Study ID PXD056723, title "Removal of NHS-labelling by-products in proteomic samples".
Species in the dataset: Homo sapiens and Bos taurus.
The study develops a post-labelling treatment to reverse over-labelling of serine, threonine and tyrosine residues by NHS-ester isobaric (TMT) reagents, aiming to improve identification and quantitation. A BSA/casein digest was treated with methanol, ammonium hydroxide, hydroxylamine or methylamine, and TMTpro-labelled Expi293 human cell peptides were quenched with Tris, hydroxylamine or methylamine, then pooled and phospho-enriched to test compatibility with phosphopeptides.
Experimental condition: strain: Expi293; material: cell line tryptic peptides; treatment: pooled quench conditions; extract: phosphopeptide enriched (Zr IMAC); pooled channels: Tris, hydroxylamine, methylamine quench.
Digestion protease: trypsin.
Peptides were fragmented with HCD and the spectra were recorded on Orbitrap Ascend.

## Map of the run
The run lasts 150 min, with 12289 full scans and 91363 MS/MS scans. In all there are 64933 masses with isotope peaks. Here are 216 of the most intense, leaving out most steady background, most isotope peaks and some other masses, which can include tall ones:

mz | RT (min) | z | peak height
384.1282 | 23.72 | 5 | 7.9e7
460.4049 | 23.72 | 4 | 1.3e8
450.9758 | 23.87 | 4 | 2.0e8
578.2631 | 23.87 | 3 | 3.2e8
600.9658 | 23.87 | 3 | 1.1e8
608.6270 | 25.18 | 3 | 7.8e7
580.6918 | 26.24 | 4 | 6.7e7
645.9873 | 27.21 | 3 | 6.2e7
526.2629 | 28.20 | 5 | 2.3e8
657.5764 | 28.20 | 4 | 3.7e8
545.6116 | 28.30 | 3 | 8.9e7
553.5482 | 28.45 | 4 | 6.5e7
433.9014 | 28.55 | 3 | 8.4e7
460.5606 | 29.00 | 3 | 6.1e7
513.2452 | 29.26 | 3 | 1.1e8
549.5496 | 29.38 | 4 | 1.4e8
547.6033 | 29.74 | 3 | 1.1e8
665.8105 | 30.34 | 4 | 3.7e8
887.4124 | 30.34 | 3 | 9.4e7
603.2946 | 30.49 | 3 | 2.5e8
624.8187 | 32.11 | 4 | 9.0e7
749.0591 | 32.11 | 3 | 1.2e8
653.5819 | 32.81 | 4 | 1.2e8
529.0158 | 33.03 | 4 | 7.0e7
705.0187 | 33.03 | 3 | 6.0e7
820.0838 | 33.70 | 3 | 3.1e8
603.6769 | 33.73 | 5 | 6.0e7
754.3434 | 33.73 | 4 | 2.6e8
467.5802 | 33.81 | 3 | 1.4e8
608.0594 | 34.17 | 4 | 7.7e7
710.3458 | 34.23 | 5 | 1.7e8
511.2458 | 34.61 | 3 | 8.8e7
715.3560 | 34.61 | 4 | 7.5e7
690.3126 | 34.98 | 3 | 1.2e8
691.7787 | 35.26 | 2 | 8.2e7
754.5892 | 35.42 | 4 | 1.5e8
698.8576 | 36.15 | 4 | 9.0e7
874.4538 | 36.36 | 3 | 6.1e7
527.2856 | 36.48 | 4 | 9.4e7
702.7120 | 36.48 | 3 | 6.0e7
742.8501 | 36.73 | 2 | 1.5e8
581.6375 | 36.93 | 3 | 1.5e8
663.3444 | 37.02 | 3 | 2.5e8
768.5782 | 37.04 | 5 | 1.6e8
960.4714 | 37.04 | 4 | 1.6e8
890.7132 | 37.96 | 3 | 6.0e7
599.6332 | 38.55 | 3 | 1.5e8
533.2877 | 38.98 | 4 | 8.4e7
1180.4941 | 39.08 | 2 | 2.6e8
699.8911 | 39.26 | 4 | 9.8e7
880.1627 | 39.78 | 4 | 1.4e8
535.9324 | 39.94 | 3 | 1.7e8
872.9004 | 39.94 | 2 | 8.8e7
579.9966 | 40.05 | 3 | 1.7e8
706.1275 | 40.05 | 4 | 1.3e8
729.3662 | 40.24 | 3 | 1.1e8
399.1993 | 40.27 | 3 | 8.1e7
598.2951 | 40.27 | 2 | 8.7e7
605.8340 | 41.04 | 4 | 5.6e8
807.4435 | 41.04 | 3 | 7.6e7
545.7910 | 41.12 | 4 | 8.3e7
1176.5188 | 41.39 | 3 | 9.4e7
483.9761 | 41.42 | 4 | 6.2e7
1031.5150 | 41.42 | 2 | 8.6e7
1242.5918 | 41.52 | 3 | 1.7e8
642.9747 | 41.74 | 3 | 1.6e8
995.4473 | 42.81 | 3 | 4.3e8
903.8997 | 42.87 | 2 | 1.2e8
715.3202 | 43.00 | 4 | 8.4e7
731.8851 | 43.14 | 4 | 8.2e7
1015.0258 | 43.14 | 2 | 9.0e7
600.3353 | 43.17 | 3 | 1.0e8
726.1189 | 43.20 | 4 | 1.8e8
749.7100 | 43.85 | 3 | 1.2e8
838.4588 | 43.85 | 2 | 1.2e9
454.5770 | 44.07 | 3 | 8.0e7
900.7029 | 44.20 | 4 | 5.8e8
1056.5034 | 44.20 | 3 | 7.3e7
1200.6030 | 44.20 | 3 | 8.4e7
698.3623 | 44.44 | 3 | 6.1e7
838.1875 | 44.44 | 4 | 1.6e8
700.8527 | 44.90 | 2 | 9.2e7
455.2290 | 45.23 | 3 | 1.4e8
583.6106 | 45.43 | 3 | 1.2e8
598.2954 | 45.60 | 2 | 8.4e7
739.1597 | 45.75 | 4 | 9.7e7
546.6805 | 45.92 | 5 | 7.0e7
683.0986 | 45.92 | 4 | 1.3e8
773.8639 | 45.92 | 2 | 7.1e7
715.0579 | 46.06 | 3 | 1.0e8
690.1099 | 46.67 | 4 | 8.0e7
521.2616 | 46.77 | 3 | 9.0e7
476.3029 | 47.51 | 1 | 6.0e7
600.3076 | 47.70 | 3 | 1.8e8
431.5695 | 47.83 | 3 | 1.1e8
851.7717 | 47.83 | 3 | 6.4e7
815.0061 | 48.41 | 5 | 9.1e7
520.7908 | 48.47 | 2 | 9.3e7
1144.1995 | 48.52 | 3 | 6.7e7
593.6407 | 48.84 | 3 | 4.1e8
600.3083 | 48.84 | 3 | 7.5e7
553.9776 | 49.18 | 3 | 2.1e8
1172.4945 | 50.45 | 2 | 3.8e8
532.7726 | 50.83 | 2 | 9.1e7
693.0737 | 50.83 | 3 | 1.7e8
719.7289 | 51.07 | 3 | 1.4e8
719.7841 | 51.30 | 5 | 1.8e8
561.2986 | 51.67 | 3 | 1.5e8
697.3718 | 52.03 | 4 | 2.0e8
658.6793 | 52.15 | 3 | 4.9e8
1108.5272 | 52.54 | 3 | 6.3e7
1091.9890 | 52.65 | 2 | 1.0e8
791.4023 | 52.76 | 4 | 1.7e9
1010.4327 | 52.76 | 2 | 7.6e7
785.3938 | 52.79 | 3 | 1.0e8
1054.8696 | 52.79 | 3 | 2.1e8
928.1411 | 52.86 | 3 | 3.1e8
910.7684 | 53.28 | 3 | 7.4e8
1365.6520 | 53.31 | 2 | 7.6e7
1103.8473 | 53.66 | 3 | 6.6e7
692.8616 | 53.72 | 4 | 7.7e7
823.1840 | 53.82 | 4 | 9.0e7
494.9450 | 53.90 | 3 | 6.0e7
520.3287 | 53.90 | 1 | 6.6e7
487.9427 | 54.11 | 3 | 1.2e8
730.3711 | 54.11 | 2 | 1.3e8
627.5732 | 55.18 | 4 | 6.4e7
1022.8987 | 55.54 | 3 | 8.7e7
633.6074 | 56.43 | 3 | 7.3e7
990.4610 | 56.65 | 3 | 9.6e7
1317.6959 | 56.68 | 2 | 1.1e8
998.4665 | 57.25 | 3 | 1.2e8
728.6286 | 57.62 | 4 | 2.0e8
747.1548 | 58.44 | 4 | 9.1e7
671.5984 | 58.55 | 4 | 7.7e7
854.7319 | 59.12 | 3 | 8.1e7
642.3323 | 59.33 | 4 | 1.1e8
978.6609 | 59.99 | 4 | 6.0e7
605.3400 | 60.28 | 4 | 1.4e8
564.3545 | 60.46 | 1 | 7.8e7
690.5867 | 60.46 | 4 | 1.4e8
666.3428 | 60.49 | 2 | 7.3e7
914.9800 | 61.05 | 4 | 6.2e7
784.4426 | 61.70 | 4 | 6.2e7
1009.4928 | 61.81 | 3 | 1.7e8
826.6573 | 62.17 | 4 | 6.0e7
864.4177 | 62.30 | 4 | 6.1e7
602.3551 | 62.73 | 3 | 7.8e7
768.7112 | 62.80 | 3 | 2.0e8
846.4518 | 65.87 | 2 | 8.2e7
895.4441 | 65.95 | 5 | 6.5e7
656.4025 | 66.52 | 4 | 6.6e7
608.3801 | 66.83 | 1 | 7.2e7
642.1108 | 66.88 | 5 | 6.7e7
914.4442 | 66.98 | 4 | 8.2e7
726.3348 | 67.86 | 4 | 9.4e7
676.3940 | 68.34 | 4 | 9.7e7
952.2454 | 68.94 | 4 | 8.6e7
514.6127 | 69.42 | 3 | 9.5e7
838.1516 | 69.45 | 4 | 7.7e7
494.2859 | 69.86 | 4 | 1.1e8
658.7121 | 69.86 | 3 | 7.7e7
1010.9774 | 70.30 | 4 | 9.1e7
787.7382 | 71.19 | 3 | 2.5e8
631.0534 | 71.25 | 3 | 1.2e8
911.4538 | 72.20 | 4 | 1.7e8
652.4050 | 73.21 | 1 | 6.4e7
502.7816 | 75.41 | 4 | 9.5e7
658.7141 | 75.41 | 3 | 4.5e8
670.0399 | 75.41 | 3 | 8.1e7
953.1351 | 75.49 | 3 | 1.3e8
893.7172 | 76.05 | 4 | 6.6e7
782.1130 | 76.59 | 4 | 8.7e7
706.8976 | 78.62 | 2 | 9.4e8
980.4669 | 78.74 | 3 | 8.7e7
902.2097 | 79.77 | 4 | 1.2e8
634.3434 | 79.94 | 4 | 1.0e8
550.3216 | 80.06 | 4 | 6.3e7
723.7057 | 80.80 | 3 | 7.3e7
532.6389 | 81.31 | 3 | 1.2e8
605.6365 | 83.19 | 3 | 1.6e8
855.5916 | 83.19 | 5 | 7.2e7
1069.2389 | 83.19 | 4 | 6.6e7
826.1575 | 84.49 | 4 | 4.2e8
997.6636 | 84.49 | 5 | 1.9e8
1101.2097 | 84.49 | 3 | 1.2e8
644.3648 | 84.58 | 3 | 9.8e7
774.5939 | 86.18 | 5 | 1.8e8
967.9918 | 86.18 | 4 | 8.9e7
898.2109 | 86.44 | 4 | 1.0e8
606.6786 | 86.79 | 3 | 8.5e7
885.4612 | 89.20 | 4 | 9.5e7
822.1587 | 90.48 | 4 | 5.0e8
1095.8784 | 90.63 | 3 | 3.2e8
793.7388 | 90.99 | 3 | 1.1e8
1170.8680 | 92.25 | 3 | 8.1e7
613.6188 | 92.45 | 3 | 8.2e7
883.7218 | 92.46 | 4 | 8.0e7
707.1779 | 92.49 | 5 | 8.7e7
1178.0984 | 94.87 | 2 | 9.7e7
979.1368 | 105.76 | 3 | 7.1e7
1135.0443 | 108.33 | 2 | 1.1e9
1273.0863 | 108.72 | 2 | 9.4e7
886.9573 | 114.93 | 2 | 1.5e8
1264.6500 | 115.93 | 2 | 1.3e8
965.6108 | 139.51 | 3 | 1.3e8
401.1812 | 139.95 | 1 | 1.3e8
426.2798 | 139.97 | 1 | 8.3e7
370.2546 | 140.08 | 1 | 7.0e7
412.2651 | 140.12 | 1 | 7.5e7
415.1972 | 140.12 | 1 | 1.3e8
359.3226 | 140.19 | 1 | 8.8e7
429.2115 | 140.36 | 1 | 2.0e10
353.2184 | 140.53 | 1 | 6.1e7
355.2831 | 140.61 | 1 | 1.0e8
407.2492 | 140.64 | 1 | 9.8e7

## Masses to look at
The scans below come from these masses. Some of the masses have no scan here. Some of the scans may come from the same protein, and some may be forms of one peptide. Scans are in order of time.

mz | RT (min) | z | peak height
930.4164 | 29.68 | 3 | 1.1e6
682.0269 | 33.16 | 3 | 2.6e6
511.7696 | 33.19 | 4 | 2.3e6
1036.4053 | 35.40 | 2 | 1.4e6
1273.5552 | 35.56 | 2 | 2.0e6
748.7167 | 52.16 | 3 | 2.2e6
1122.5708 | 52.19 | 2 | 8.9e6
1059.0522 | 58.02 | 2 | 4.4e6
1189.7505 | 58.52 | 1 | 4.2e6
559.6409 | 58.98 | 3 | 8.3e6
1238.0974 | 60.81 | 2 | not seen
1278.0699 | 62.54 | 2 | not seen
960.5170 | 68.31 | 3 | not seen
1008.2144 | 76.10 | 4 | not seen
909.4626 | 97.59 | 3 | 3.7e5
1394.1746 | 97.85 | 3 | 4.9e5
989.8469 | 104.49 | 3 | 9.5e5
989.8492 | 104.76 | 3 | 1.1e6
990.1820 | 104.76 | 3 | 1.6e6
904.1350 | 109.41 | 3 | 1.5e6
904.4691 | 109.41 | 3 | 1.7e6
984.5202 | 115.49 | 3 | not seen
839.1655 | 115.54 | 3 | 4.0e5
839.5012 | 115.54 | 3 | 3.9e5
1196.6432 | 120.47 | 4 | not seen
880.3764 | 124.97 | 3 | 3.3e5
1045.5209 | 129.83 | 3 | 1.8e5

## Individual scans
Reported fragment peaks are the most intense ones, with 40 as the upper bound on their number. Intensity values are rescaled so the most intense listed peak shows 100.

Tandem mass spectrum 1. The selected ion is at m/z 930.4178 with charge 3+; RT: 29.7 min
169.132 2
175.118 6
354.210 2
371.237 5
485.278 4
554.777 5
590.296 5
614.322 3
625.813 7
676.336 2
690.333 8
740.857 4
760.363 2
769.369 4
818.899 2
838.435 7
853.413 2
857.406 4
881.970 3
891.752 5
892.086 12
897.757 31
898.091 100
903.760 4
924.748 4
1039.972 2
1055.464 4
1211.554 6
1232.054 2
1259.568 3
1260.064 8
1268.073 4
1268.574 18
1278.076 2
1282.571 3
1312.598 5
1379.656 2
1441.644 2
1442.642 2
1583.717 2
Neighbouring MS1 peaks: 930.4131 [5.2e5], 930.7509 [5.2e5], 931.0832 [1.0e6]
Ion assignments:
- y1+, 175.118
- y3+, 371.237
- y4+, 485.278
- y5+, 614.322
- y7+, 857.406
- b7++, 554.777
- b8++, 590.296
- b9++, 625.813
- b10+, 1379.656
- b10++, 690.333
- b11++, 740.857
- b12++, 769.369
- b13++, 818.899
- y3-NH3+, 354.210
- y9-H3PO4+, 1055.464
- y11-H3PO4+, 1211.554
- y12-H3PO4+, 1312.598
- y13-H3PO4+, 1441.644
- y15-H3PO4+, 1583.717
- b12-H2O++, 760.363
- b14-H3PO4++, 853.413
- precursor-H3PO4+++, 897.757
- precursor-NH3+++, 924.748
- y13-H3PO4+ isotope, 1442.642
Hits:
  (tmtpro)-SREQSSEAAETGVS(ph)ENEENPVR, 0.99
Protein: Sister chromatid cohesion protein PDS5 homolog A (PDS5A, Q29RF7)

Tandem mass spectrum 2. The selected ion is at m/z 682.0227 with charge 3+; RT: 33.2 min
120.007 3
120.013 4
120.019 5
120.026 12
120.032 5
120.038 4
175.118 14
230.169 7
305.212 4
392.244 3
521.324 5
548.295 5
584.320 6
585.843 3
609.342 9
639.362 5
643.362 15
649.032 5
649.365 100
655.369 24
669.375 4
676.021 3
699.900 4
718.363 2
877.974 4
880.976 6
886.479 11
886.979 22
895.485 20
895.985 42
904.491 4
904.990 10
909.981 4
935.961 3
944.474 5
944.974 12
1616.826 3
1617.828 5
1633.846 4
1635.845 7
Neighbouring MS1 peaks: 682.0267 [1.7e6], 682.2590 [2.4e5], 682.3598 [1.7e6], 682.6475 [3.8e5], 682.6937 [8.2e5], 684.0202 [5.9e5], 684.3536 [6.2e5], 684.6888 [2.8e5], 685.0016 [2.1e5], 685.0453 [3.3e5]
Ion assignments:
- y1+, 175.118
- y5+, 609.342
- y6++, 521.324
- y7++, 585.843
- y9++, 699.900
- b1+, 392.244
- b7++, 718.363
- b3-H3PO4+, 548.295
- b7-H3PO4++, 669.375
- precursor-H3PO4+++, 649.365
- precursor-H2O+++, 676.021
- tag ion, 305.212
Hits:
  (tmtpro)-SSS(ph)VEEK(tmtpro)PLSHR, 0.60
  (tmtpro)-SS(ph)SVEEK(tmtpro)PLSHR, 0.40
Same sequence; the site is what is uncertain.
Protein: Serine/threonine-protein phosphatase 2A regulatory subunit B'' subunit alpha (PPP2R3A, Q06190)

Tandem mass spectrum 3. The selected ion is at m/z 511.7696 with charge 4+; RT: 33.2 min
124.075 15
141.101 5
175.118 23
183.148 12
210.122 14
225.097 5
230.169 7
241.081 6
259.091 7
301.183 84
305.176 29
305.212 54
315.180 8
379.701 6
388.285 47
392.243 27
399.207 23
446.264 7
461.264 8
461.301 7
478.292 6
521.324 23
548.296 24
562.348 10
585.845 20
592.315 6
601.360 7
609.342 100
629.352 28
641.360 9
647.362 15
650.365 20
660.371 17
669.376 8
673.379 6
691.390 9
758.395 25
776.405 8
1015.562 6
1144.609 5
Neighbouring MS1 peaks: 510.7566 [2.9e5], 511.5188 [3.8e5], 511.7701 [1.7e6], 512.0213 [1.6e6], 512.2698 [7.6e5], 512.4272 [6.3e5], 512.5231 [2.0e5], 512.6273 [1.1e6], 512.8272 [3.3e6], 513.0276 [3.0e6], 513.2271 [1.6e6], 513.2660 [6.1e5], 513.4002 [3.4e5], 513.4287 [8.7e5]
Ion assignments:
- y1+, 175.118
- y3+, 399.207
- y5+, 609.342
- y5++, 305.176
- y6++, 521.324
- y7++, 585.845
- y8++, 650.365
- b1+, 392.243
- y5-NH3+, 592.315
- y8-H2O++, 641.360
- y9-NH3++, 691.390
- b2-H3PO4+, 461.264
- b3-H3PO4+, 548.296
- b4-H3PO4+, 647.362
- b5-H3PO4+, 776.405
- b7-H3PO4++, 669.376
- int. SH, 225.097
- int. EE-H2O, 241.081
- int. EE, 259.091
- int. EK(tmtpro), 562.348
- tag ion, 305.212
Hits:
  (tmtpro)-SS(ph)SVEEK(tmtpro)PLSHR, 0.65
  (tmtpro)-SSS(ph)VEEK(tmtpro)PLSHR, 0.30
Same sequence; the site is what is uncertain.
Protein: Serine/threonine-protein phosphatase 2A regulatory subunit B'' subunit alpha (PPP2R3A, Q06190)

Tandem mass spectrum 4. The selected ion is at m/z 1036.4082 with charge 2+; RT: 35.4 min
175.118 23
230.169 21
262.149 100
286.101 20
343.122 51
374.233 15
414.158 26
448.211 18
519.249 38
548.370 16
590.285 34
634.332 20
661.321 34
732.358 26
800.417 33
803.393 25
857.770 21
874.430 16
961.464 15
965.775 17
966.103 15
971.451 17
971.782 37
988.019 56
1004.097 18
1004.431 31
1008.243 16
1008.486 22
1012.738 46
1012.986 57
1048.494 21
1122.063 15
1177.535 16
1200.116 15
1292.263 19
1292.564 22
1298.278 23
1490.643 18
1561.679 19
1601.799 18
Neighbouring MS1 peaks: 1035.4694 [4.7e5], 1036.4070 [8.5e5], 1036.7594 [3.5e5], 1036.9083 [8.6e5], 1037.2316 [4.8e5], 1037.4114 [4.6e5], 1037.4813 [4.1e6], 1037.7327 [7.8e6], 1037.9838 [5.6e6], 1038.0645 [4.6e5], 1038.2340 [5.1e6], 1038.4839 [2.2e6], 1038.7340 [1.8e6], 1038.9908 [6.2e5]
Ion assignments:
- y1+, 175.118
- y2+, 262.149
- y4+, 448.211
- y5+, 519.249
- y6+, 590.285
- y7+, 661.321
- y8+, 732.358
- y9+, 803.393
- y10+, 874.430
- y11+, 961.464
- y12+, 1048.494
- y13+, 1177.535
- y14+, 1292.564
- b3+, 286.101
- b4+, 343.122
- b5+, 414.158
Hits:
  (ac)-ADGGAAS(ph)QDESSAAAAAAADSR, 0.99
Protein: Isoform 6 of POU domain, class 2, transcription factor 1 (POU2F1, P14859-6) (or a close relative)

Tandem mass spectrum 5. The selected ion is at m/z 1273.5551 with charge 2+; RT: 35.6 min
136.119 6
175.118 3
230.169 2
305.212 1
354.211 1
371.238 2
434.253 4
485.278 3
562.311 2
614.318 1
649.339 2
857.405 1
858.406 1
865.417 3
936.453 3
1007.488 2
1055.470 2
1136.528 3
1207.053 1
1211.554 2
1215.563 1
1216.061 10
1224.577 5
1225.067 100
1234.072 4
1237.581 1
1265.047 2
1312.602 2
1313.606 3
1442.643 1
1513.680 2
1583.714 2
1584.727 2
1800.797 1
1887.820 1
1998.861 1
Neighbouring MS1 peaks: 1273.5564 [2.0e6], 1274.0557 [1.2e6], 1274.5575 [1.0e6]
Compared with scan 1, this peptide measures about 243.14 Da lighter. Recurring here: scan 1's y1+, y3+, y4+, y5+ and y7+. Moved by the same mass: that scan's b10+ to 1136.528 (b8+ here).
Ion assignments:
- y1+, 175.118
- y3+, 371.238
- y4+, 485.278
- y5+, 614.318
- y7+, 857.405
- b1+, 434.253
- b2+, 562.311
- b3+, 649.339
- b5+, 865.417
- b6+, 936.453
- b7+, 1007.488
- b8+, 1136.528
- b9+, 1237.581
- y3-NH3+, 354.211
- y9-H3PO4+, 1055.470
- y11-H3PO4+, 1211.554
- y12-H3PO4+, 1312.602
- y15-H3PO4+, 1583.714
- precursor-H3PO4++, 1224.577
- precursor-NH3++, 1265.047
- tag ion, 305.212
- y12-H3PO4+ isotope, 1313.606
- y15-H3PO4+ isotope, 1584.727
Hits:
  (tmtpro)-EQSSEAAETGVS(ph)ENEENPVR, 0.99
Protein: Sister chromatid cohesion protein PDS5 homolog A (PDS5A, Q29RF7)

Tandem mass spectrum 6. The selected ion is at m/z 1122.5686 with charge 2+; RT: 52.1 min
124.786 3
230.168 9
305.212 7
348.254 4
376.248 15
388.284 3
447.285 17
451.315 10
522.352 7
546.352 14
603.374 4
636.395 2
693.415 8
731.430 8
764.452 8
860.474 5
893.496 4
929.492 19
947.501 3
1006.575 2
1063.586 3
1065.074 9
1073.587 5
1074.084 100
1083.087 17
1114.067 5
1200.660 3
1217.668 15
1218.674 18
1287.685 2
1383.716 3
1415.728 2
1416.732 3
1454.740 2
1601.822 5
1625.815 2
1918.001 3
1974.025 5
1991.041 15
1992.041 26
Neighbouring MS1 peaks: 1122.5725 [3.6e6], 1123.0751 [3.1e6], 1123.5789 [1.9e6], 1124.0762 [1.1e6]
Ion assignments:
- y1+, 451.315
- y2+, 522.352
- y3+, 636.395
- y4+, 693.415
- y5+, 764.452
- y6+, 893.496
- y7+, 1006.575
- y10+, 1217.668
- b1+, 376.248
- b2+, 447.285
- b3+, 546.352
- b4+, 603.374
- b5+, 731.430
- b6+, 860.474
- y12-H3PO4+, 1415.728
- b7-H3PO4+, 929.492
- a1+, 348.254
- precursor-H3PO4++, 1073.587
- tag ion, 305.212
- y10+ isotope, 1218.674
- y12-H3PO4+ isotope, 1416.732
Hits:
  (tmtpro)-AAVGQES(ph)PGGLEAGNAK(tmtpro), 0.99
Protein: Sister chromatid cohesion protein PDS5 homolog A (PDS5A, Q29RF7)

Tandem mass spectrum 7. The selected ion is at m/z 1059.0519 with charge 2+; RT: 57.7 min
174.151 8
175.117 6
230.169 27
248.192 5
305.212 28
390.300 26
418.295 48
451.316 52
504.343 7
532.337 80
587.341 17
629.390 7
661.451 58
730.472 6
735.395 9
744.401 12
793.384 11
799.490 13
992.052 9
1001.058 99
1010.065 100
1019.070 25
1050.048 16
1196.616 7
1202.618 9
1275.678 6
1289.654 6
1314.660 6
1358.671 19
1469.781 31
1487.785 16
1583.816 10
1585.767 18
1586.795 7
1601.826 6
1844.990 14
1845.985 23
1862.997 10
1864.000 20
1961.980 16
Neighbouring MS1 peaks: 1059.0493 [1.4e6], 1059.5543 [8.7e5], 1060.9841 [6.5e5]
Ion assignments:
- y1+, 451.316
- y3+, 661.451
- y13+, 1585.767
- y13++, 793.384
- b1+, 418.295
- b2+, 532.337
- b3+, 629.390
- b10+, 1202.618
- b11+, 1289.654
- y4-H3PO4+, 730.472
- y13-H3PO4+, 1487.785
- y13-H3PO4++, 744.401
- y14-H3PO4+, 1601.826
- b12-H3PO4+, 1358.671
- a1+, 390.300
- a2+, 504.343
- precursor-H3PO4++, 1010.065
- precursor-H2O++, 1050.048
- tag ion, 305.212
Hits:
  (tmtpro)-INPPSSGGTSSS(ph)PIK(tmtpro), 0.98
Protein: Isoform 6 of POU domain, class 2, transcription factor 1 (POU2F1, P14859-6) (or a close relative)

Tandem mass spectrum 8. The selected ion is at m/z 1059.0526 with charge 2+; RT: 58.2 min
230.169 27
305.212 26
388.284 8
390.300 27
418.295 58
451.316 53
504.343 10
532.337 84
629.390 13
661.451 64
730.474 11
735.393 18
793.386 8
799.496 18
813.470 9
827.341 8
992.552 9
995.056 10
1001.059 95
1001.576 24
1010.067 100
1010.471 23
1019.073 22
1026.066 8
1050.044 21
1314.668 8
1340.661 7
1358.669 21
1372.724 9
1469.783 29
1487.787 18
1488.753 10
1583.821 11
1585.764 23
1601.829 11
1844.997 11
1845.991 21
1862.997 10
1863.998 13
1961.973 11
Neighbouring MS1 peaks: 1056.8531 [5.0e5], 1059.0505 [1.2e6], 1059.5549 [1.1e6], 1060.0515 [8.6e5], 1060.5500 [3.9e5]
Same precursor as scan 7 and at about the same time. Recurring here: that scan's b1+, b2+, b3+, y1+, y3+, y13+ and y13++.
Ion assignments:
- y1+, 451.316
- y3+, 661.451
- y13+, 1585.764
- y13++, 793.386
- b1+, 418.295
- b2+, 532.337
- b3+, 629.390
- b5+, 813.470
- y4-H3PO4+, 730.474
- y13-H3PO4+, 1487.787
- y14-H3PO4+, 1601.829
- b12-H3PO4+, 1358.669
- a1+, 390.300
- a2+, 504.343
- precursor-H3PO4++, 1010.067
- precursor-H2O++, 1050.044
- tag ion, 305.212
Hits:
  (tmtpro)-INPPSSGGTSSS(ph)PIK(tmtpro), 0.85
  (tmtpro)-INPPSS(ph)GGTSSSPIK(tmtpro), 0.10
Same sequence; the site is what is uncertain.
Protein: Isoform 6 of POU domain, class 2, transcription factor 1 (POU2F1, P14859-6) (or a close relative)

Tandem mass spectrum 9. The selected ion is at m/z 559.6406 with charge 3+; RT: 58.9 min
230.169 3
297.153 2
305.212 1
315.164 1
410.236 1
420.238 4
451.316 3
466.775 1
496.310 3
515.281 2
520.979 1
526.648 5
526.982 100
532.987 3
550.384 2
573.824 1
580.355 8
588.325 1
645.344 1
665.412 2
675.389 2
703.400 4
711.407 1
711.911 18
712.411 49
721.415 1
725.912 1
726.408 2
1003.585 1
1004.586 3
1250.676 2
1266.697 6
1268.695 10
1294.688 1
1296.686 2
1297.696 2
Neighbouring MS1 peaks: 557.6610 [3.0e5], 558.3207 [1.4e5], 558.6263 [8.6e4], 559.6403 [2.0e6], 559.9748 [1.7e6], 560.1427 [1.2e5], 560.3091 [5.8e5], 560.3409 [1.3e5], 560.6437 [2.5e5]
Ion assignments:
- y1+, 451.316
- y2+, 550.384
- y3+, 665.412
- y6++, 496.310
- b1+, 420.238
- y8-H3PO4++, 580.355
- b3-H3PO4+, 588.325
- b4-H3PO4+, 645.344
- b7-H3PO4++, 515.281
- precursor-H3PO4+++, 526.982
- tag ion, 305.212
Hits:
  (tmtpro)-DVS(ph)GLRDVK(tmtpro), 0.99
Protein: GTP-binding protein 4 (GTPBP4, Q9BZE4)

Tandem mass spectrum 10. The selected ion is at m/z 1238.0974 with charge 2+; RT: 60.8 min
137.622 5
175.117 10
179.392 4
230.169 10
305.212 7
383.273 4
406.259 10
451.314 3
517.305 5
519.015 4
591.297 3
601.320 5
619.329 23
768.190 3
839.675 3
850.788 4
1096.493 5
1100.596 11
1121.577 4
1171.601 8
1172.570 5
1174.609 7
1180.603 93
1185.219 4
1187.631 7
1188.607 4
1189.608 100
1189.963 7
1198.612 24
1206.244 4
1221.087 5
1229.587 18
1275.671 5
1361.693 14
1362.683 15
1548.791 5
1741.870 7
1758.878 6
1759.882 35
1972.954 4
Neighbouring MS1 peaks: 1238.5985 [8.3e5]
Ion assignments:
- y1+, 175.117
- y4+, 517.305
- y10+, 1100.596
- y11+, 1187.631
- y13+, 1361.693
- y17+, 1758.878
- b1+, 406.259
- y17-NH3+, 1741.870
- b4-H3PO4+, 619.329
- b8-H2O+, 1096.493
- precursor-NH3++, 1229.587
- tag ion, 305.212
Hits:
  (tmtpro)-TGSS(ph)PNSVSSSPTNSAITQLR, 0.80
  (tmtpro)-TGS(ph)SPNSVSSSPTNSAITQLR, 0.05
Same sequence; the site is what is uncertain.
Protein: Zinc finger E-box-binding homeobox 2 (ZEB2, O60315)

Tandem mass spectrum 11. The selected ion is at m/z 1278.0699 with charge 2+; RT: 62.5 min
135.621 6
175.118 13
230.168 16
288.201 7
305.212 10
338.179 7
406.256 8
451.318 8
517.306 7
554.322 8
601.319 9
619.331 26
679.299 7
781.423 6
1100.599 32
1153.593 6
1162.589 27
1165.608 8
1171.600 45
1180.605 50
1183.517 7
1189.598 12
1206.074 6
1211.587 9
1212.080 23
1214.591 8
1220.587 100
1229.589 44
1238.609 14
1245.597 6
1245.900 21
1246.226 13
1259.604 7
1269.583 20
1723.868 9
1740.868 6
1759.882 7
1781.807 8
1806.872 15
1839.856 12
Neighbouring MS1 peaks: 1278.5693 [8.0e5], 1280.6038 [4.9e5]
Ion assignments:
- y1+, 175.118
- y2+, 288.201
- y4+, 517.306
- y10+, 1100.599
- b1+, 406.256
- y17-H3PO4+, 1740.868
- b4-H3PO4+, 619.331
- b9-H2O+, 1183.517
- tag ion, 305.212
Hits:
  (tmtpro)-TGSS(ph)PNSVSSS(ph)PTNSAITQLR, 0.30
  (tmtpro)-TGSS(ph)PNSVS(ph)SSPTNSAITQLR, 0.25
  (tmtpro)-TGSS(ph)PNS(ph)VSSSPTNSAITQLR, 0.15
  anything else, 0.30
Same sequence; the site is what is uncertain.
Protein: Zinc finger E-box-binding homeobox 2 (ZEB2, O60315), if the peptide is right

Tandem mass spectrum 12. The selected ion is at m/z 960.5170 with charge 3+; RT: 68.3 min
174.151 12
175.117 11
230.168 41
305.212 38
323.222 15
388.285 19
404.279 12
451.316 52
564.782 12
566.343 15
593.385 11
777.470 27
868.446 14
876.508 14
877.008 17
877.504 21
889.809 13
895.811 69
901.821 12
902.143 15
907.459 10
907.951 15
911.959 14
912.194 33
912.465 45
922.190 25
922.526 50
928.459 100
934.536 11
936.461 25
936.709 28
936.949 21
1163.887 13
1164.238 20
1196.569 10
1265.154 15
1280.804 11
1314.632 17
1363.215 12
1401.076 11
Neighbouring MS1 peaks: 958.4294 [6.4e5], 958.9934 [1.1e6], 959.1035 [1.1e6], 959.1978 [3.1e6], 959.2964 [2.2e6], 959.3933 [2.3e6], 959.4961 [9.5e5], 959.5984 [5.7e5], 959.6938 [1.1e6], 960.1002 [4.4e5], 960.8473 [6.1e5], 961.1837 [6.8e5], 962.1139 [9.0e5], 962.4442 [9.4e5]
Ion assignments:
- y1+, 451.316
- y3+, 593.385
- y5+, 777.470
- y8++, 564.782
- b1+, 404.279
- b11++, 876.508
- tag ion, 305.212
- b11++ isotope, 877.008
- b11++ 2nd isotope, 877.504
Hits:
  (tmtpro)-VTDK(tmtpro)VLTANSNPSS(ph)PSAAK(tmtpro), 0.75
  (tmtpro)-VTDK(tmtpro)VLTANSNPS(ph)SPSAAK(tmtpro), 0.15
Same sequence; the site is what is uncertain.
Protein: MRG/MORF4L-binding protein (MRGBP, Q9NV56)

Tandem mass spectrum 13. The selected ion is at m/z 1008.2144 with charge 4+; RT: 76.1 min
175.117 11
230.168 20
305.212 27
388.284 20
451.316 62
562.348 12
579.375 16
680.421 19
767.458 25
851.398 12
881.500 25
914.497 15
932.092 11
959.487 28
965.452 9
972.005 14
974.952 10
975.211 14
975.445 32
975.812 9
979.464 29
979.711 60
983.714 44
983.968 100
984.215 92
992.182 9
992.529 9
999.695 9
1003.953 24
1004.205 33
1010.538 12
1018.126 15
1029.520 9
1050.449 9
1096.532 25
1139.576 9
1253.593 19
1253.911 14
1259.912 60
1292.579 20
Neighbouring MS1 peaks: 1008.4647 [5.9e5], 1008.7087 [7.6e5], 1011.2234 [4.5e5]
Ion assignments:
- y1+, 451.316
- y2+, 579.375
- y3+, 680.421
- y4+, 767.458
- y5+, 881.500
- y6+, 1010.538
- y7+, 1139.576
- b6+, 1096.532
- b10++, 914.497
- b11++, 972.005
- b12++, 1029.520
- b21+++, 1050.449
- y2-NH3+, 562.348
- y6-H2O+, 992.529
- precursor-H3PO4++++, 983.714
- precursor-NH3++++, 1003.953
- tag ion, 305.212
- precursor-H3PO4++++ isotope, 983.968
- precursor-H3PO4++++ 2nd isotope, 984.215
- precursor-NH3++++ isotope, 1004.205
Hits:
  (ac)-MNNK(tmtpro)FDALK(tmtpro)DDDS(ph)GDHDQNEENSTQK(tmtpro), 0.90
Protein: Eukaryotic translation initiation factor 4E type 2 (EIF4E2, O60573)

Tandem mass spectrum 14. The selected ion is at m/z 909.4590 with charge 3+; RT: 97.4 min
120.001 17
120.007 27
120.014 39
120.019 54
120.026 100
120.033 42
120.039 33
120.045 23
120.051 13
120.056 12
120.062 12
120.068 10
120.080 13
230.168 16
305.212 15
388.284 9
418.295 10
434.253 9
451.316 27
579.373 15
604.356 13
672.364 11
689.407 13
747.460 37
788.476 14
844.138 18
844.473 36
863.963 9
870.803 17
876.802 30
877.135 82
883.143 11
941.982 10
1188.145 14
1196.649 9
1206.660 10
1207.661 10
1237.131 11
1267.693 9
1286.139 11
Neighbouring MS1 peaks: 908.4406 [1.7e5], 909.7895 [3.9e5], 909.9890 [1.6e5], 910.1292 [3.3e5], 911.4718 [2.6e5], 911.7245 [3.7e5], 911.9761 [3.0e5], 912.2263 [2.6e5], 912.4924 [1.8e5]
Ion assignments:
- y1+, 451.316
- y3+, 579.373
- y5+, 747.460
- b1+, 418.295
- b3+, 604.356
- b8+, 1206.660
- b9++, 672.364
- precursor-H3PO4+++, 876.802
- tag ion, 305.212
- precursor-H3PO4+++ isotope, 877.135
- b8+ isotope, 1207.661
Hits:
  (tmtpro)-LGELTM(ox)QLHPVADSS(ph)PAGAK(tmtpro), 0.70
  (tmtpro)-LGELTM(ox)QLHPVADS(ph)SPAGAK(tmtpro), 0.20
Same sequence; the site is what is uncertain.
Protein: BPTF-associated chromatin complex component 1 (BACC1, Q8IXM2)

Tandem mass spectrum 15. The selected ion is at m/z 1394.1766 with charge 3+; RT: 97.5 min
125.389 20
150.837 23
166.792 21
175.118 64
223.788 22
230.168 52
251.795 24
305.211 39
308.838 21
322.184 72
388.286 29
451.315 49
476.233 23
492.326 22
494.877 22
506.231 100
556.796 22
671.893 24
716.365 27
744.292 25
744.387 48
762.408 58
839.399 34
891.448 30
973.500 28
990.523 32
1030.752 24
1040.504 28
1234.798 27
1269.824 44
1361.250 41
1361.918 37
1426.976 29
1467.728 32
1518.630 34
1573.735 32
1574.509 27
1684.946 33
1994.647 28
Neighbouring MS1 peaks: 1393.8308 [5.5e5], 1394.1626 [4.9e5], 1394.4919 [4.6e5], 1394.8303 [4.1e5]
Ion assignments: none
Hits: none found

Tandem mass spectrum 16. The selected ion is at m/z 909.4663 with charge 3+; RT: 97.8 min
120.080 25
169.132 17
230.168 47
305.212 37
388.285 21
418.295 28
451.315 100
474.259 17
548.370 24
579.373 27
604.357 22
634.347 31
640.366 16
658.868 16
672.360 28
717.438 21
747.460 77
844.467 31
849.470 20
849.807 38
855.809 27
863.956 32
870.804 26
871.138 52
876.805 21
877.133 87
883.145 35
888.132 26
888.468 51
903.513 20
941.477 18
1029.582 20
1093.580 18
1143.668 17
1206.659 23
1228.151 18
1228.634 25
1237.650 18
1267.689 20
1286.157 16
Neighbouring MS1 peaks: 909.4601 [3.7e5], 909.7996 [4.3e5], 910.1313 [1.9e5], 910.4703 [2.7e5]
Ion assignments:
- y1+, 451.315
- y3+, 579.373
- y5+, 747.460
- b1+, 418.295
- b3+, 604.357
- b4+, 717.438
- b7+, 1093.580
- b8+, 1206.659
- b9++, 672.360
- y7-H3PO4+, 903.513
- b7-CH4SO+, 1029.582
- b15-H3PO4++, 941.477
- precursor-H3PO4+++, 876.805
- precursor-CH4SO+++, 888.132
- tag ion, 305.212
- precursor-CH4SO+++ isotope, 888.468
Hits:
  (tmtpro)-LGELTM(ox)QLHPVADSS(ph)PAGAK(tmtpro), 0.85
  (tmtpro)-LGELTM(ox)QLHPVADS(ph)SPAGAK(tmtpro), 0.15
Same sequence; the site is what is uncertain.
Protein: BPTF-associated chromatin complex component 1 (BACC1, Q8IXM2)

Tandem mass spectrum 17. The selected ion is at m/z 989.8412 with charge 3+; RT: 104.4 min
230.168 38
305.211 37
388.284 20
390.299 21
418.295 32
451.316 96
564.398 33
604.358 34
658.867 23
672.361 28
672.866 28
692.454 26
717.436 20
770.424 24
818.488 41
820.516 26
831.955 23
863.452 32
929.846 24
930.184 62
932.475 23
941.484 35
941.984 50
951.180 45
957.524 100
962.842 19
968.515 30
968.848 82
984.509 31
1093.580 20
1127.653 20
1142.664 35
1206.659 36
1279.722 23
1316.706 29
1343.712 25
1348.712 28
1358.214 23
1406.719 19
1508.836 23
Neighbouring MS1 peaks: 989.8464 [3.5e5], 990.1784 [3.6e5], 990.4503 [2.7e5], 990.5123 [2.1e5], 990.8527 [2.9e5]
Ion assignments:
- y1+, 451.316
- y2+, 564.398
- y3+, 692.454
- y5+, 820.516
- b1+, 418.295
- b3+, 604.358
- b4+, 717.436
- b5+, 818.488
- b7+, 1093.580
- b8+, 1206.659
- b9+, 1343.712
- b9++, 672.361
- b11++, 770.424
- b13++, 863.452
- b8-CH4SO+, 1142.664
- b9-CH4SO+, 1279.722
- b15-H3PO4++, 941.484
- a1+, 390.299
- precursor-CH4SO+++, 968.515
- tag ion, 305.211
- b9++ isotope, 672.866
- b15-H3PO4++ isotope, 941.984
- precursor-CH4SO+++ isotope, 968.848
Hits:
  (tmtpro)-LGELTM(ox)QLHPVADSS(ph)PAGAQIK(tmtpro), 0.75
  (tmtpro)-LGELTM(ox)QLHPVADS(ph)SPAGAQIK(tmtpro), 0.25
Same sequence; the site is what is uncertain.
Protein: a variant or close relative of BPTF-associated chromatin complex component 1 (BACC1, Q8IXM2)

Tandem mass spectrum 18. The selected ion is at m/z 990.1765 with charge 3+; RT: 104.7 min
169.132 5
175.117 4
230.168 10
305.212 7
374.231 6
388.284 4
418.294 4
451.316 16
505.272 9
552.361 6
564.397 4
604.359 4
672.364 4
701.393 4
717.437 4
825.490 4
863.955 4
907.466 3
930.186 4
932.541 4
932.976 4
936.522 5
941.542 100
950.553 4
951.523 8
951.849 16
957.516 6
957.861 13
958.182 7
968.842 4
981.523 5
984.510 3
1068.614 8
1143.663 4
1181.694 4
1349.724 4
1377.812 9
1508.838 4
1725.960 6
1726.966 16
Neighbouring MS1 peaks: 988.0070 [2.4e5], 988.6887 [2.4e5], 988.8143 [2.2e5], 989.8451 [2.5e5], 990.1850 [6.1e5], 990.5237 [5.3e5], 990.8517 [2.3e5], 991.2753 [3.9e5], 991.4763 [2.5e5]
Ion assignments:
- y1+, 451.316
- y2+, 564.397
- b1+, 418.294
- b3+, 604.359
- b4+, 717.437
- b9++, 672.364
- tag ion, 305.212
Hits:
  (tmtpro)-LGELTM(ox)QLHPVADSS(ph)PAGAQIK(tmtpro) isolated at M+1, 0.60
  (tmtpro)-LGELTM(ox)QLHPVADS(ph)SPAGAQIK(tmtpro) isolated at M+1, 0.20
  anything else, 0.20
Same sequence; the site is what is uncertain.
Protein: a variant or close relative of BPTF-associated chromatin complex component 1 (BACC1, Q8IXM2)

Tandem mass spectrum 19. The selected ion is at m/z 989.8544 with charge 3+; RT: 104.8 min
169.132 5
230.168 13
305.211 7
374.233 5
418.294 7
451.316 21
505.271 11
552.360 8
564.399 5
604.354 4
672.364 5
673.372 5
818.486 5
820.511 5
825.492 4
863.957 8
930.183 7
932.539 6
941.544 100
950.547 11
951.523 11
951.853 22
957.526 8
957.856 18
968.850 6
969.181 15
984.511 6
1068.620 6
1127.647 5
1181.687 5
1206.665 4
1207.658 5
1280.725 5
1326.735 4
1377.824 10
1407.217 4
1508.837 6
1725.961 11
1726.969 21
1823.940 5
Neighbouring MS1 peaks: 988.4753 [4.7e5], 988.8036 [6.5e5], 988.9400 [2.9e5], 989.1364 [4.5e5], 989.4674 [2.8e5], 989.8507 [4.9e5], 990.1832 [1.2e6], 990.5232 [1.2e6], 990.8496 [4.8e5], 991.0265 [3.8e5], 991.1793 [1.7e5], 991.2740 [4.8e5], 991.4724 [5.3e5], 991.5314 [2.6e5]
Ion assignments:
- y1+, 451.316
- y2+, 564.399
- y5+, 820.511
- b1+, 418.294
- b3+, 604.354
- b5+, 818.486
- b8+, 1206.665
- b9++, 672.364
- tag ion, 305.211
- b8+ isotope, 1207.658
Hits:
  (tmtpro)-LGELTM(ox)QLHPVADSS(ph)PAGAQIK(tmtpro), 0.65
  (tmtpro)-LGELTM(ox)QLHPVADS(ph)SPAGAQIK(tmtpro), 0.25
Same sequence; the site is what is uncertain.
Protein: a variant or close relative of BPTF-associated chromatin complex component 1 (BACC1, Q8IXM2)

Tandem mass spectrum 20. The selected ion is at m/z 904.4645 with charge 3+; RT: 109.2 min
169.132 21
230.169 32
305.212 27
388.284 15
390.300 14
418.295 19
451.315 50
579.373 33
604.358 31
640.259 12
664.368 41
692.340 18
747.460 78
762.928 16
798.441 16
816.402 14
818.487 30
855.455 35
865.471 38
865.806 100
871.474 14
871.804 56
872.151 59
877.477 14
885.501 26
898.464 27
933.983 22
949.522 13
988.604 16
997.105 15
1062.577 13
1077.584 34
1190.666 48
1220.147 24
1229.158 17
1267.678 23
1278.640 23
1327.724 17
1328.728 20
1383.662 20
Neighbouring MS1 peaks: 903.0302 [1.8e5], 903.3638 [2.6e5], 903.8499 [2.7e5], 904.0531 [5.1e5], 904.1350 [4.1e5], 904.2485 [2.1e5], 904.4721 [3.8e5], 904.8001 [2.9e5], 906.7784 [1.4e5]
Ion assignments:
- y1+, 451.315
- y3+, 579.373
- y5+, 747.460
- y11+, 1383.662
- y11++, 692.340
- b1+, 418.295
- b3+, 604.358
- b5+, 818.487
- b6+, 949.522
- b7+, 1077.584
- b8+, 1190.666
- b9+, 1327.724
- b9++, 664.368
- b13++, 855.455
- a1+, 390.300
- precursor-H3PO4+++, 871.474
- precursor-NH3+++, 898.464
- tag ion, 305.212
- precursor-H3PO4+++ isotope, 871.804
- b9+ isotope, 1328.728
Hits:
  (tmtpro)-LGELTMQLHPVADSS(ph)PAGAK(tmtpro) isolated at M+1, 0.80
  (tmtpro)-LGELTMQLHPVADS(ph)SPAGAK(tmtpro) isolated at M+1, 0.15
Same sequence; the site is what is uncertain.
Protein: BPTF-associated chromatin complex component 1 (BACC1, Q8IXM2)

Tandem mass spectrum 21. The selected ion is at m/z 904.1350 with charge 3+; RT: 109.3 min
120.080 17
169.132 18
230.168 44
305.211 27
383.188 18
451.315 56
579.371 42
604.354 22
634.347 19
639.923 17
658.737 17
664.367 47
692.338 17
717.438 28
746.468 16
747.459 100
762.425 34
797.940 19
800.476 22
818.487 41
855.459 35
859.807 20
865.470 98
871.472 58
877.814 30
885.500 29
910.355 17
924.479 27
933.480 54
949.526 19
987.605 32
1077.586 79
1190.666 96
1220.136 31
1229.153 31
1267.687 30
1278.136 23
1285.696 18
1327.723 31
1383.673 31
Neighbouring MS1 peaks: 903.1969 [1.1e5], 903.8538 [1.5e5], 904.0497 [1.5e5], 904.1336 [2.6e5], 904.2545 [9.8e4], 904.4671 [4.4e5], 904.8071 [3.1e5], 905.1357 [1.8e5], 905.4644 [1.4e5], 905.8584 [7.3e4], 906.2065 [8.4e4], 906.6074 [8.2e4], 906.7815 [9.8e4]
Relative to scan 16, this peptide measures about 15.99 Da lighter. Shared peaks include scan 16's b3+, b4+, y1+, y3+ and y5+. Shifted by that mass, divided by the ion's charge: scan 16's b7+ to 1077.586, b8+ to 1190.666, b9++ to 664.367.
Ion assignments:
- y1+, 451.315
- y3+, 579.371
- y5+, 747.459
- y11+, 1383.673
- y11++, 692.338
- b3+, 604.354
- b4+, 717.438
- b5+, 818.487
- b6+, 949.526
- b7+, 1077.586
- b8+, 1190.666
- b9+, 1327.723
- b9++, 664.367
- b11++, 762.425
- b12++, 797.940
- b13++, 855.459
- y11-H3PO4+, 1285.696
- b5-H2O+, 800.476
- b15-H3PO4++, 933.480
- precursor-H3PO4+++, 871.472
- int. PVAD, 383.188
- tag ion, 305.211
Hits:
  (tmtpro)-LGELTMQLHPVADSS(ph)PAGAK(tmtpro), 0.85
  (tmtpro)-LGELTMQLHPVADS(ph)SPAGAK(tmtpro), 0.15
Same sequence; the site is what is uncertain.
Protein: BPTF-associated chromatin complex component 1 (BACC1, Q8IXM2)

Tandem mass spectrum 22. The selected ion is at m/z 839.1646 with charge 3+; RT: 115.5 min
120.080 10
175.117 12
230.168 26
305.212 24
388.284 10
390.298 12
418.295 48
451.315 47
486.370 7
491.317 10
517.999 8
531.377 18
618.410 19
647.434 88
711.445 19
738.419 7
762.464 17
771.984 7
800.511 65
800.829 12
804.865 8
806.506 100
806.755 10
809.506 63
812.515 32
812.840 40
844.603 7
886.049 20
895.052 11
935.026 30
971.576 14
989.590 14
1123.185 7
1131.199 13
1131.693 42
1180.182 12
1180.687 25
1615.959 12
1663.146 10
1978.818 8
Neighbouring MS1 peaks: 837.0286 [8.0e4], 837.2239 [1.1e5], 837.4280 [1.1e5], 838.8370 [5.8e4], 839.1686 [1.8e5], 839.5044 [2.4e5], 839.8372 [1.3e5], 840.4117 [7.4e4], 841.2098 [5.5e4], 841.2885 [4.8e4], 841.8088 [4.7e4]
Ion assignments:
- y1+, 451.315
- y3+, 647.434
- y4+, 762.464
- y6+, 989.590
- y7++, 711.445
- y9++, 809.506
- b1+, 418.295
- b2+, 531.377
- b3+, 618.410
- b11++, 935.026
- y6-H2O+, 971.576
- b5-H3PO4+, 800.511
- b9-H3PO4++, 771.984
- b11-H3PO4++, 886.049
- a1+, 390.298
- precursor-H3PO4+++, 806.506
- tag ion, 305.212
Hits:
  (tmtpro)-IISVT(ph)PVK(tmtpro)NIDPVK(tmtpro), 0.99
Protein: Sister chromatid cohesion protein PDS5 homolog A (PDS5A, Q29RF7)

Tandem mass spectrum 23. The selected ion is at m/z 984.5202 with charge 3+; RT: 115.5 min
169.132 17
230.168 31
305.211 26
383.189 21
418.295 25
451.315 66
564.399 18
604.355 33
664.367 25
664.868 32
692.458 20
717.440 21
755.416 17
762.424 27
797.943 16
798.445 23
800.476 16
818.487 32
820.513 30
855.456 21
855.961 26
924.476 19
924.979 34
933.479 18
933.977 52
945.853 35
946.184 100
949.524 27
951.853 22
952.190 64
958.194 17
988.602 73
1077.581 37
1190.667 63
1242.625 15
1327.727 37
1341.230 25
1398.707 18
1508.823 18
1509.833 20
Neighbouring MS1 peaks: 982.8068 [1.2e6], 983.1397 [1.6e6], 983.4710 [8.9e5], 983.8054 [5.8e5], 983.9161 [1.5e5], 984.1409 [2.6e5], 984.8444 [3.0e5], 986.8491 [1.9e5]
Ion assignments:
- y1+, 451.315
- y2+, 564.399
- y3+, 692.458
- y5+, 820.513
- y7+, 988.602
- y9+, 1242.625
- b1+, 418.295
- b3+, 604.355
- b4+, 717.440
- b5+, 818.487
- b6+, 949.524
- b7+, 1077.581
- b8+, 1190.667
- b9+, 1327.727
- b9++, 664.367
- b11++, 762.424
- b12++, 797.943
- b13++, 855.456
- b5-H2O+, 800.476
- b15-H3PO4++, 933.479
- precursor-H3PO4+++, 951.853
- int. PVAD, 383.189
- tag ion, 305.211
- b9++ isotope, 664.868
- b12++ isotope, 798.445
- b13++ isotope, 855.961
- precursor-H3PO4+++ isotope, 952.190
Hits:
  (tmtpro)-LGELTMQLHPVADSS(ph)PAGAQIK(tmtpro), 0.85
  (tmtpro)-LGELTMQLHPVADS(ph)SPAGAQIK(tmtpro), 0.10
Same sequence; the site is what is uncertain.
Protein: a variant or close relative of BPTF-associated chromatin complex component 1 (BACC1, Q8IXM2)

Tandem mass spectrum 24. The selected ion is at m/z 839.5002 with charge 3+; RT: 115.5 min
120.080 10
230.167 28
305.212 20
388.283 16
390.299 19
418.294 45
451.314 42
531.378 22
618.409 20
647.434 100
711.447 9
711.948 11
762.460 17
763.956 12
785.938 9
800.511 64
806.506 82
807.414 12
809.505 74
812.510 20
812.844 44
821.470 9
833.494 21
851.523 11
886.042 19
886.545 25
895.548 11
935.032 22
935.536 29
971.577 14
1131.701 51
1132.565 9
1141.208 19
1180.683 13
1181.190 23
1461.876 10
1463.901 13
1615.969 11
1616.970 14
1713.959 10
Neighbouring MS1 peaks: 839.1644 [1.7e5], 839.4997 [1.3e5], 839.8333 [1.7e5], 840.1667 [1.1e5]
Ion assignments:
- y1+, 451.314
- y3+, 647.434
- y4+, 762.460
- y7++, 711.447
- y9++, 809.505
- b1+, 418.294
- b2+, 531.378
- b3+, 618.409
- b8++, 763.956
- b11++, 935.032
- y6-H2O+, 971.577
- b5-H3PO4+, 800.511
- b11-H3PO4++, 886.042
- a1+, 390.299
- precursor-H3PO4+++, 806.506
- precursor-NH3+++, 833.494
- tag ion, 305.212
- y7++ isotope, 711.948
- b11-H3PO4++ isotope, 886.545
- b11++ isotope, 935.536
Hits:
  (tmtpro)-IISVT(ph)PVK(tmtpro)NIDPVK(tmtpro) isolated at M+1, 0.98
Protein: Sister chromatid cohesion protein PDS5 homolog A (PDS5A, Q29RF7)

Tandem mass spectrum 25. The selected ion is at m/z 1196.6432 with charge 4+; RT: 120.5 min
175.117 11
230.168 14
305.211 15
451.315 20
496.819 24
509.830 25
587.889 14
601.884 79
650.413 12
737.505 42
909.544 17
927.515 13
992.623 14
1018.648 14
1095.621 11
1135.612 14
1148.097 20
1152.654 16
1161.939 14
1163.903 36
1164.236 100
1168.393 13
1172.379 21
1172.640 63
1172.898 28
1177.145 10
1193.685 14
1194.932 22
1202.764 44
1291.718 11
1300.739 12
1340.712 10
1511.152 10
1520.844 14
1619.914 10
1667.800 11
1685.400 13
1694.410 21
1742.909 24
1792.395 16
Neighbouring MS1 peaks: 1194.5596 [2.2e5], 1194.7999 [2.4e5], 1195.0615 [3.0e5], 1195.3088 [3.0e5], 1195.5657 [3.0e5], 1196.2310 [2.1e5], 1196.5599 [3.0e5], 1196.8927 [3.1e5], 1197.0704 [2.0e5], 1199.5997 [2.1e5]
Ion assignments:
- y1+, 175.117
- y8+, 909.544
- y11+, 1193.685
- y14+, 1520.844
- y15+, 1619.914
- y17++, 927.515
- y24++, 1300.739
- b1+, 737.505
- b4+, 992.623
- b4++, 496.819
- b6+, 1202.764
- b6++, 601.884
- b7++, 650.413
- y24-H2O++, 1291.718
- tag ion, 305.211
Hits:
  (tmtpro)-K(tmtpro)PGTPLPPPATS(ph)PSS(ph)PRPLSPVPHVNNVVNAPLSINIPR, 0.30
  (tmtpro)-K(tmtpro)PGTPLPPPATSPSS(ph)PRPLS(ph)PVPHVNNVVNAPLSINIPR, 0.25
  (tmtpro)-K(tmtpro)PGTPLPPPATS(ph)PSSPRPLS(ph)PVPHVNNVVNAPLSINIPR, 0.15
  (tmtpro)-K(tmtpro)PGTPLPPPATSPS(ph)S(ph)PRPLSPVPHVNNVVNAPLSINIPR, 0.05
  anything else, 0.25
Same sequence; the site is what is uncertain.
Protein: Serine/threonine-protein phosphatase 2A regulatory subunit B'' subunit alpha (PPP2R3A, Q06190), if the peptide is right

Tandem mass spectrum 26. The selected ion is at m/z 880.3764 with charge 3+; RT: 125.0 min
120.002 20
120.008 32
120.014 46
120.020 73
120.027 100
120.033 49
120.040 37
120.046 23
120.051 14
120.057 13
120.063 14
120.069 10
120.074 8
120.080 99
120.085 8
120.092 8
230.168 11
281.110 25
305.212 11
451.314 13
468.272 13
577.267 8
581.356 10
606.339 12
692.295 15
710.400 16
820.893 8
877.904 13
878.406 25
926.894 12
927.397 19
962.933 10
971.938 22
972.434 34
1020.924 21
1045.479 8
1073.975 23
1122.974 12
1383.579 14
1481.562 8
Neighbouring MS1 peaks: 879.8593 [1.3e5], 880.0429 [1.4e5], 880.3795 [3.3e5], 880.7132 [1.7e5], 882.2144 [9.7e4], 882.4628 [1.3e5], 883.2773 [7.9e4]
Ion assignments: none
Hits: not identified

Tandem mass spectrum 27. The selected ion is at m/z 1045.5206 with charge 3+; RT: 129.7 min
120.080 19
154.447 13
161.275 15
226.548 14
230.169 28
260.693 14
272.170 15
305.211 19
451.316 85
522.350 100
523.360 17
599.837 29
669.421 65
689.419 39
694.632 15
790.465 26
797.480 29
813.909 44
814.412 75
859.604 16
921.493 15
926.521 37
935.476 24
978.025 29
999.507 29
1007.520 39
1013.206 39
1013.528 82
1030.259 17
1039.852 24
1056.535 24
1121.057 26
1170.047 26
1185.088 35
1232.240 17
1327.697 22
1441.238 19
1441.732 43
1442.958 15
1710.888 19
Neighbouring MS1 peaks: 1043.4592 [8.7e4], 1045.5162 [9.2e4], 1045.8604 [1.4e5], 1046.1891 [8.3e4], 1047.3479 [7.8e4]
Ion assignments:
- y1+, 451.316
- y2+, 522.350
- y3+, 669.421
- y4+, 797.480
- y5+, 926.521
- b3+, 689.419
- b4+, 790.465
- b8-H3PO4++, 599.837
- b9-H3PO4+, 1327.697
- b12-H3PO4++, 813.909
- b15-H3PO4++, 999.507
- precursor-NH3+++, 1039.852
- imm. F, 120.080
- tag ion, 305.211
- b12-H3PO4++ isotope, 814.412
Hits:
  (tmtpro)-RIDTPS(ph)LEEPSDLEELEQFAK(tmtpro), 0.90
  (tmtpro)-RIDTPSLEEPS(ph)DLEELEQFAK(tmtpro), 0.05
Same sequence; the site is what is uncertain.
Protein: Isoform 6 of POU domain, class 2, transcription factor 1 (POU2F1, P14859-6) (or a close relative)

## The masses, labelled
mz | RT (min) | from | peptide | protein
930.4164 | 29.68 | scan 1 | (tmtpro)-SREQSSEAAETGVS(ph)ENEENPVR | PDS5A
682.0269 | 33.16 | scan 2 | (tmtpro)-SSS(ph)VEEK(tmtpro)PLSHR (site uncertain) | PPP2R3A
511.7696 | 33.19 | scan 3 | (tmtpro)-SS(ph)SVEEK(tmtpro)PLSHR (site uncertain) | PPP2R3A
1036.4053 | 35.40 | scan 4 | (ac)-ADGGAAS(ph)QDESSAAAAAAADSR | POU2F1 (or a close relative)
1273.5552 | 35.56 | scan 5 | (tmtpro)-EQSSEAAETGVS(ph)ENEENPVR | PDS5A
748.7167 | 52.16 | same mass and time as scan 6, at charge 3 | (tmtpro)-AAVGQES(ph)PGGLEAGNAK(tmtpro) | PDS5A
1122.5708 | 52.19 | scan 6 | (tmtpro)-AAVGQES(ph)PGGLEAGNAK(tmtpro) | PDS5A
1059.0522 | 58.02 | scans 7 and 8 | (tmtpro)-INPPSSGGTSSS(ph)PIK(tmtpro) | POU2F1 (or a close relative)
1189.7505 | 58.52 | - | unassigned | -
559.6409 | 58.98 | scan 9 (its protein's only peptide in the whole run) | (tmtpro)-DVS(ph)GLRDVK(tmtpro) | GTPBP4 (rests on one peptide)
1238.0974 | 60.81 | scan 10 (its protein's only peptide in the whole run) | (tmtpro)-TGSS(ph)PNSVSSSPTNSAITQLR (site uncertain) | ZEB2 (rests on one peptide)
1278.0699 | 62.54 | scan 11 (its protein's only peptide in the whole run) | (tmtpro)-TGSS(ph)PNSVSSS(ph)PTNSAITQLR (only a guess) | ZEB2, if the peptide is right (rests on one peptide)
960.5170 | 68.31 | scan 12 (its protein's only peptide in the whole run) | (tmtpro)-VTDK(tmtpro)VLTANSNPSS(ph)PSAAK(tmtpro) (site uncertain) | MRGBP (rests on one peptide)
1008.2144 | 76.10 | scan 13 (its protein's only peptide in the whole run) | (ac)-MNNK(tmtpro)FDALK(tmtpro)DDDS(ph)GDHDQNEENSTQK(tmtpro) | EIF4E2 (rests on one peptide)
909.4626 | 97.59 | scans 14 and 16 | (tmtpro)-LGELTM(ox)QLHPVADSS(ph)PAGAK(tmtpro) (site uncertain) | BACC1
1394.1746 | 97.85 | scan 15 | unassigned | -
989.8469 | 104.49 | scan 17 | (tmtpro)-LGELTM(ox)QLHPVADSS(ph)PAGAQIK(tmtpro) (site uncertain) | a variant or close relative of BACC1
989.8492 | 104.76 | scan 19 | (tmtpro)-LGELTM(ox)QLHPVADSS(ph)PAGAQIK(tmtpro) (site uncertain) | a variant or close relative of BACC1
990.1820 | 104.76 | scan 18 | (tmtpro)-LGELTM(ox)QLHPVADSS(ph)PAGAQIK(tmtpro) isolated at M+1 (site uncertain) | a variant or close relative of BACC1
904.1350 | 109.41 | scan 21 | (tmtpro)-LGELTMQLHPVADSS(ph)PAGAK(tmtpro) (site uncertain) | BACC1
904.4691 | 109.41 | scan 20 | (tmtpro)-LGELTMQLHPVADSS(ph)PAGAK(tmtpro) isolated at M+1 (site uncertain) | BACC1
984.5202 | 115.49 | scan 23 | (tmtpro)-LGELTMQLHPVADSS(ph)PAGAQIK(tmtpro) (site uncertain) | a variant or close relative of BACC1
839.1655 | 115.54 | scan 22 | (tmtpro)-IISVT(ph)PVK(tmtpro)NIDPVK(tmtpro) | PDS5A
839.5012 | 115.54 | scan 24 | (tmtpro)-IISVT(ph)PVK(tmtpro)NIDPVK(tmtpro) isolated at M+1 | PDS5A
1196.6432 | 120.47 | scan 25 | (tmtpro)-K(tmtpro)PGTPLPPPATS(ph)PSS(ph)PRPLSPVPHVNNVVNAPLSINIPR (only a guess) | PPP2R3A, if the peptide is right
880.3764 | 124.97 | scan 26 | unassigned | -
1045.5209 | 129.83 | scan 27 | (tmtpro)-RIDTPS(ph)LEEPSDLEELEQFAK(tmtpro) (site uncertain) | POU2F1 (or a close relative)

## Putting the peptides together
- Scans 1, 5, 6, 22 and 24: 4 peptides of Sister chromatid cohesion protein PDS5 homolog A (PDS5A, Q29RF7). These scans cover residues 1182-1217 and 1299-1315 of its 1337 residues.
- Scans 4, 7, 8 and 27: 3 peptides of Isoform 6 of POU domain, class 2, transcription factor 1 (POU2F1, P14859-6). These scans cover residues 2-23, 296-316 and 460-474 of its 766 residues. Each could also come from a close relative.
- Scans 14, 16, 17, 18, 19, 20, 21 and 23: 2 peptides of BPTF-associated chromatin complex component 1 (BACC1, Q8IXM2) or of its close relatives.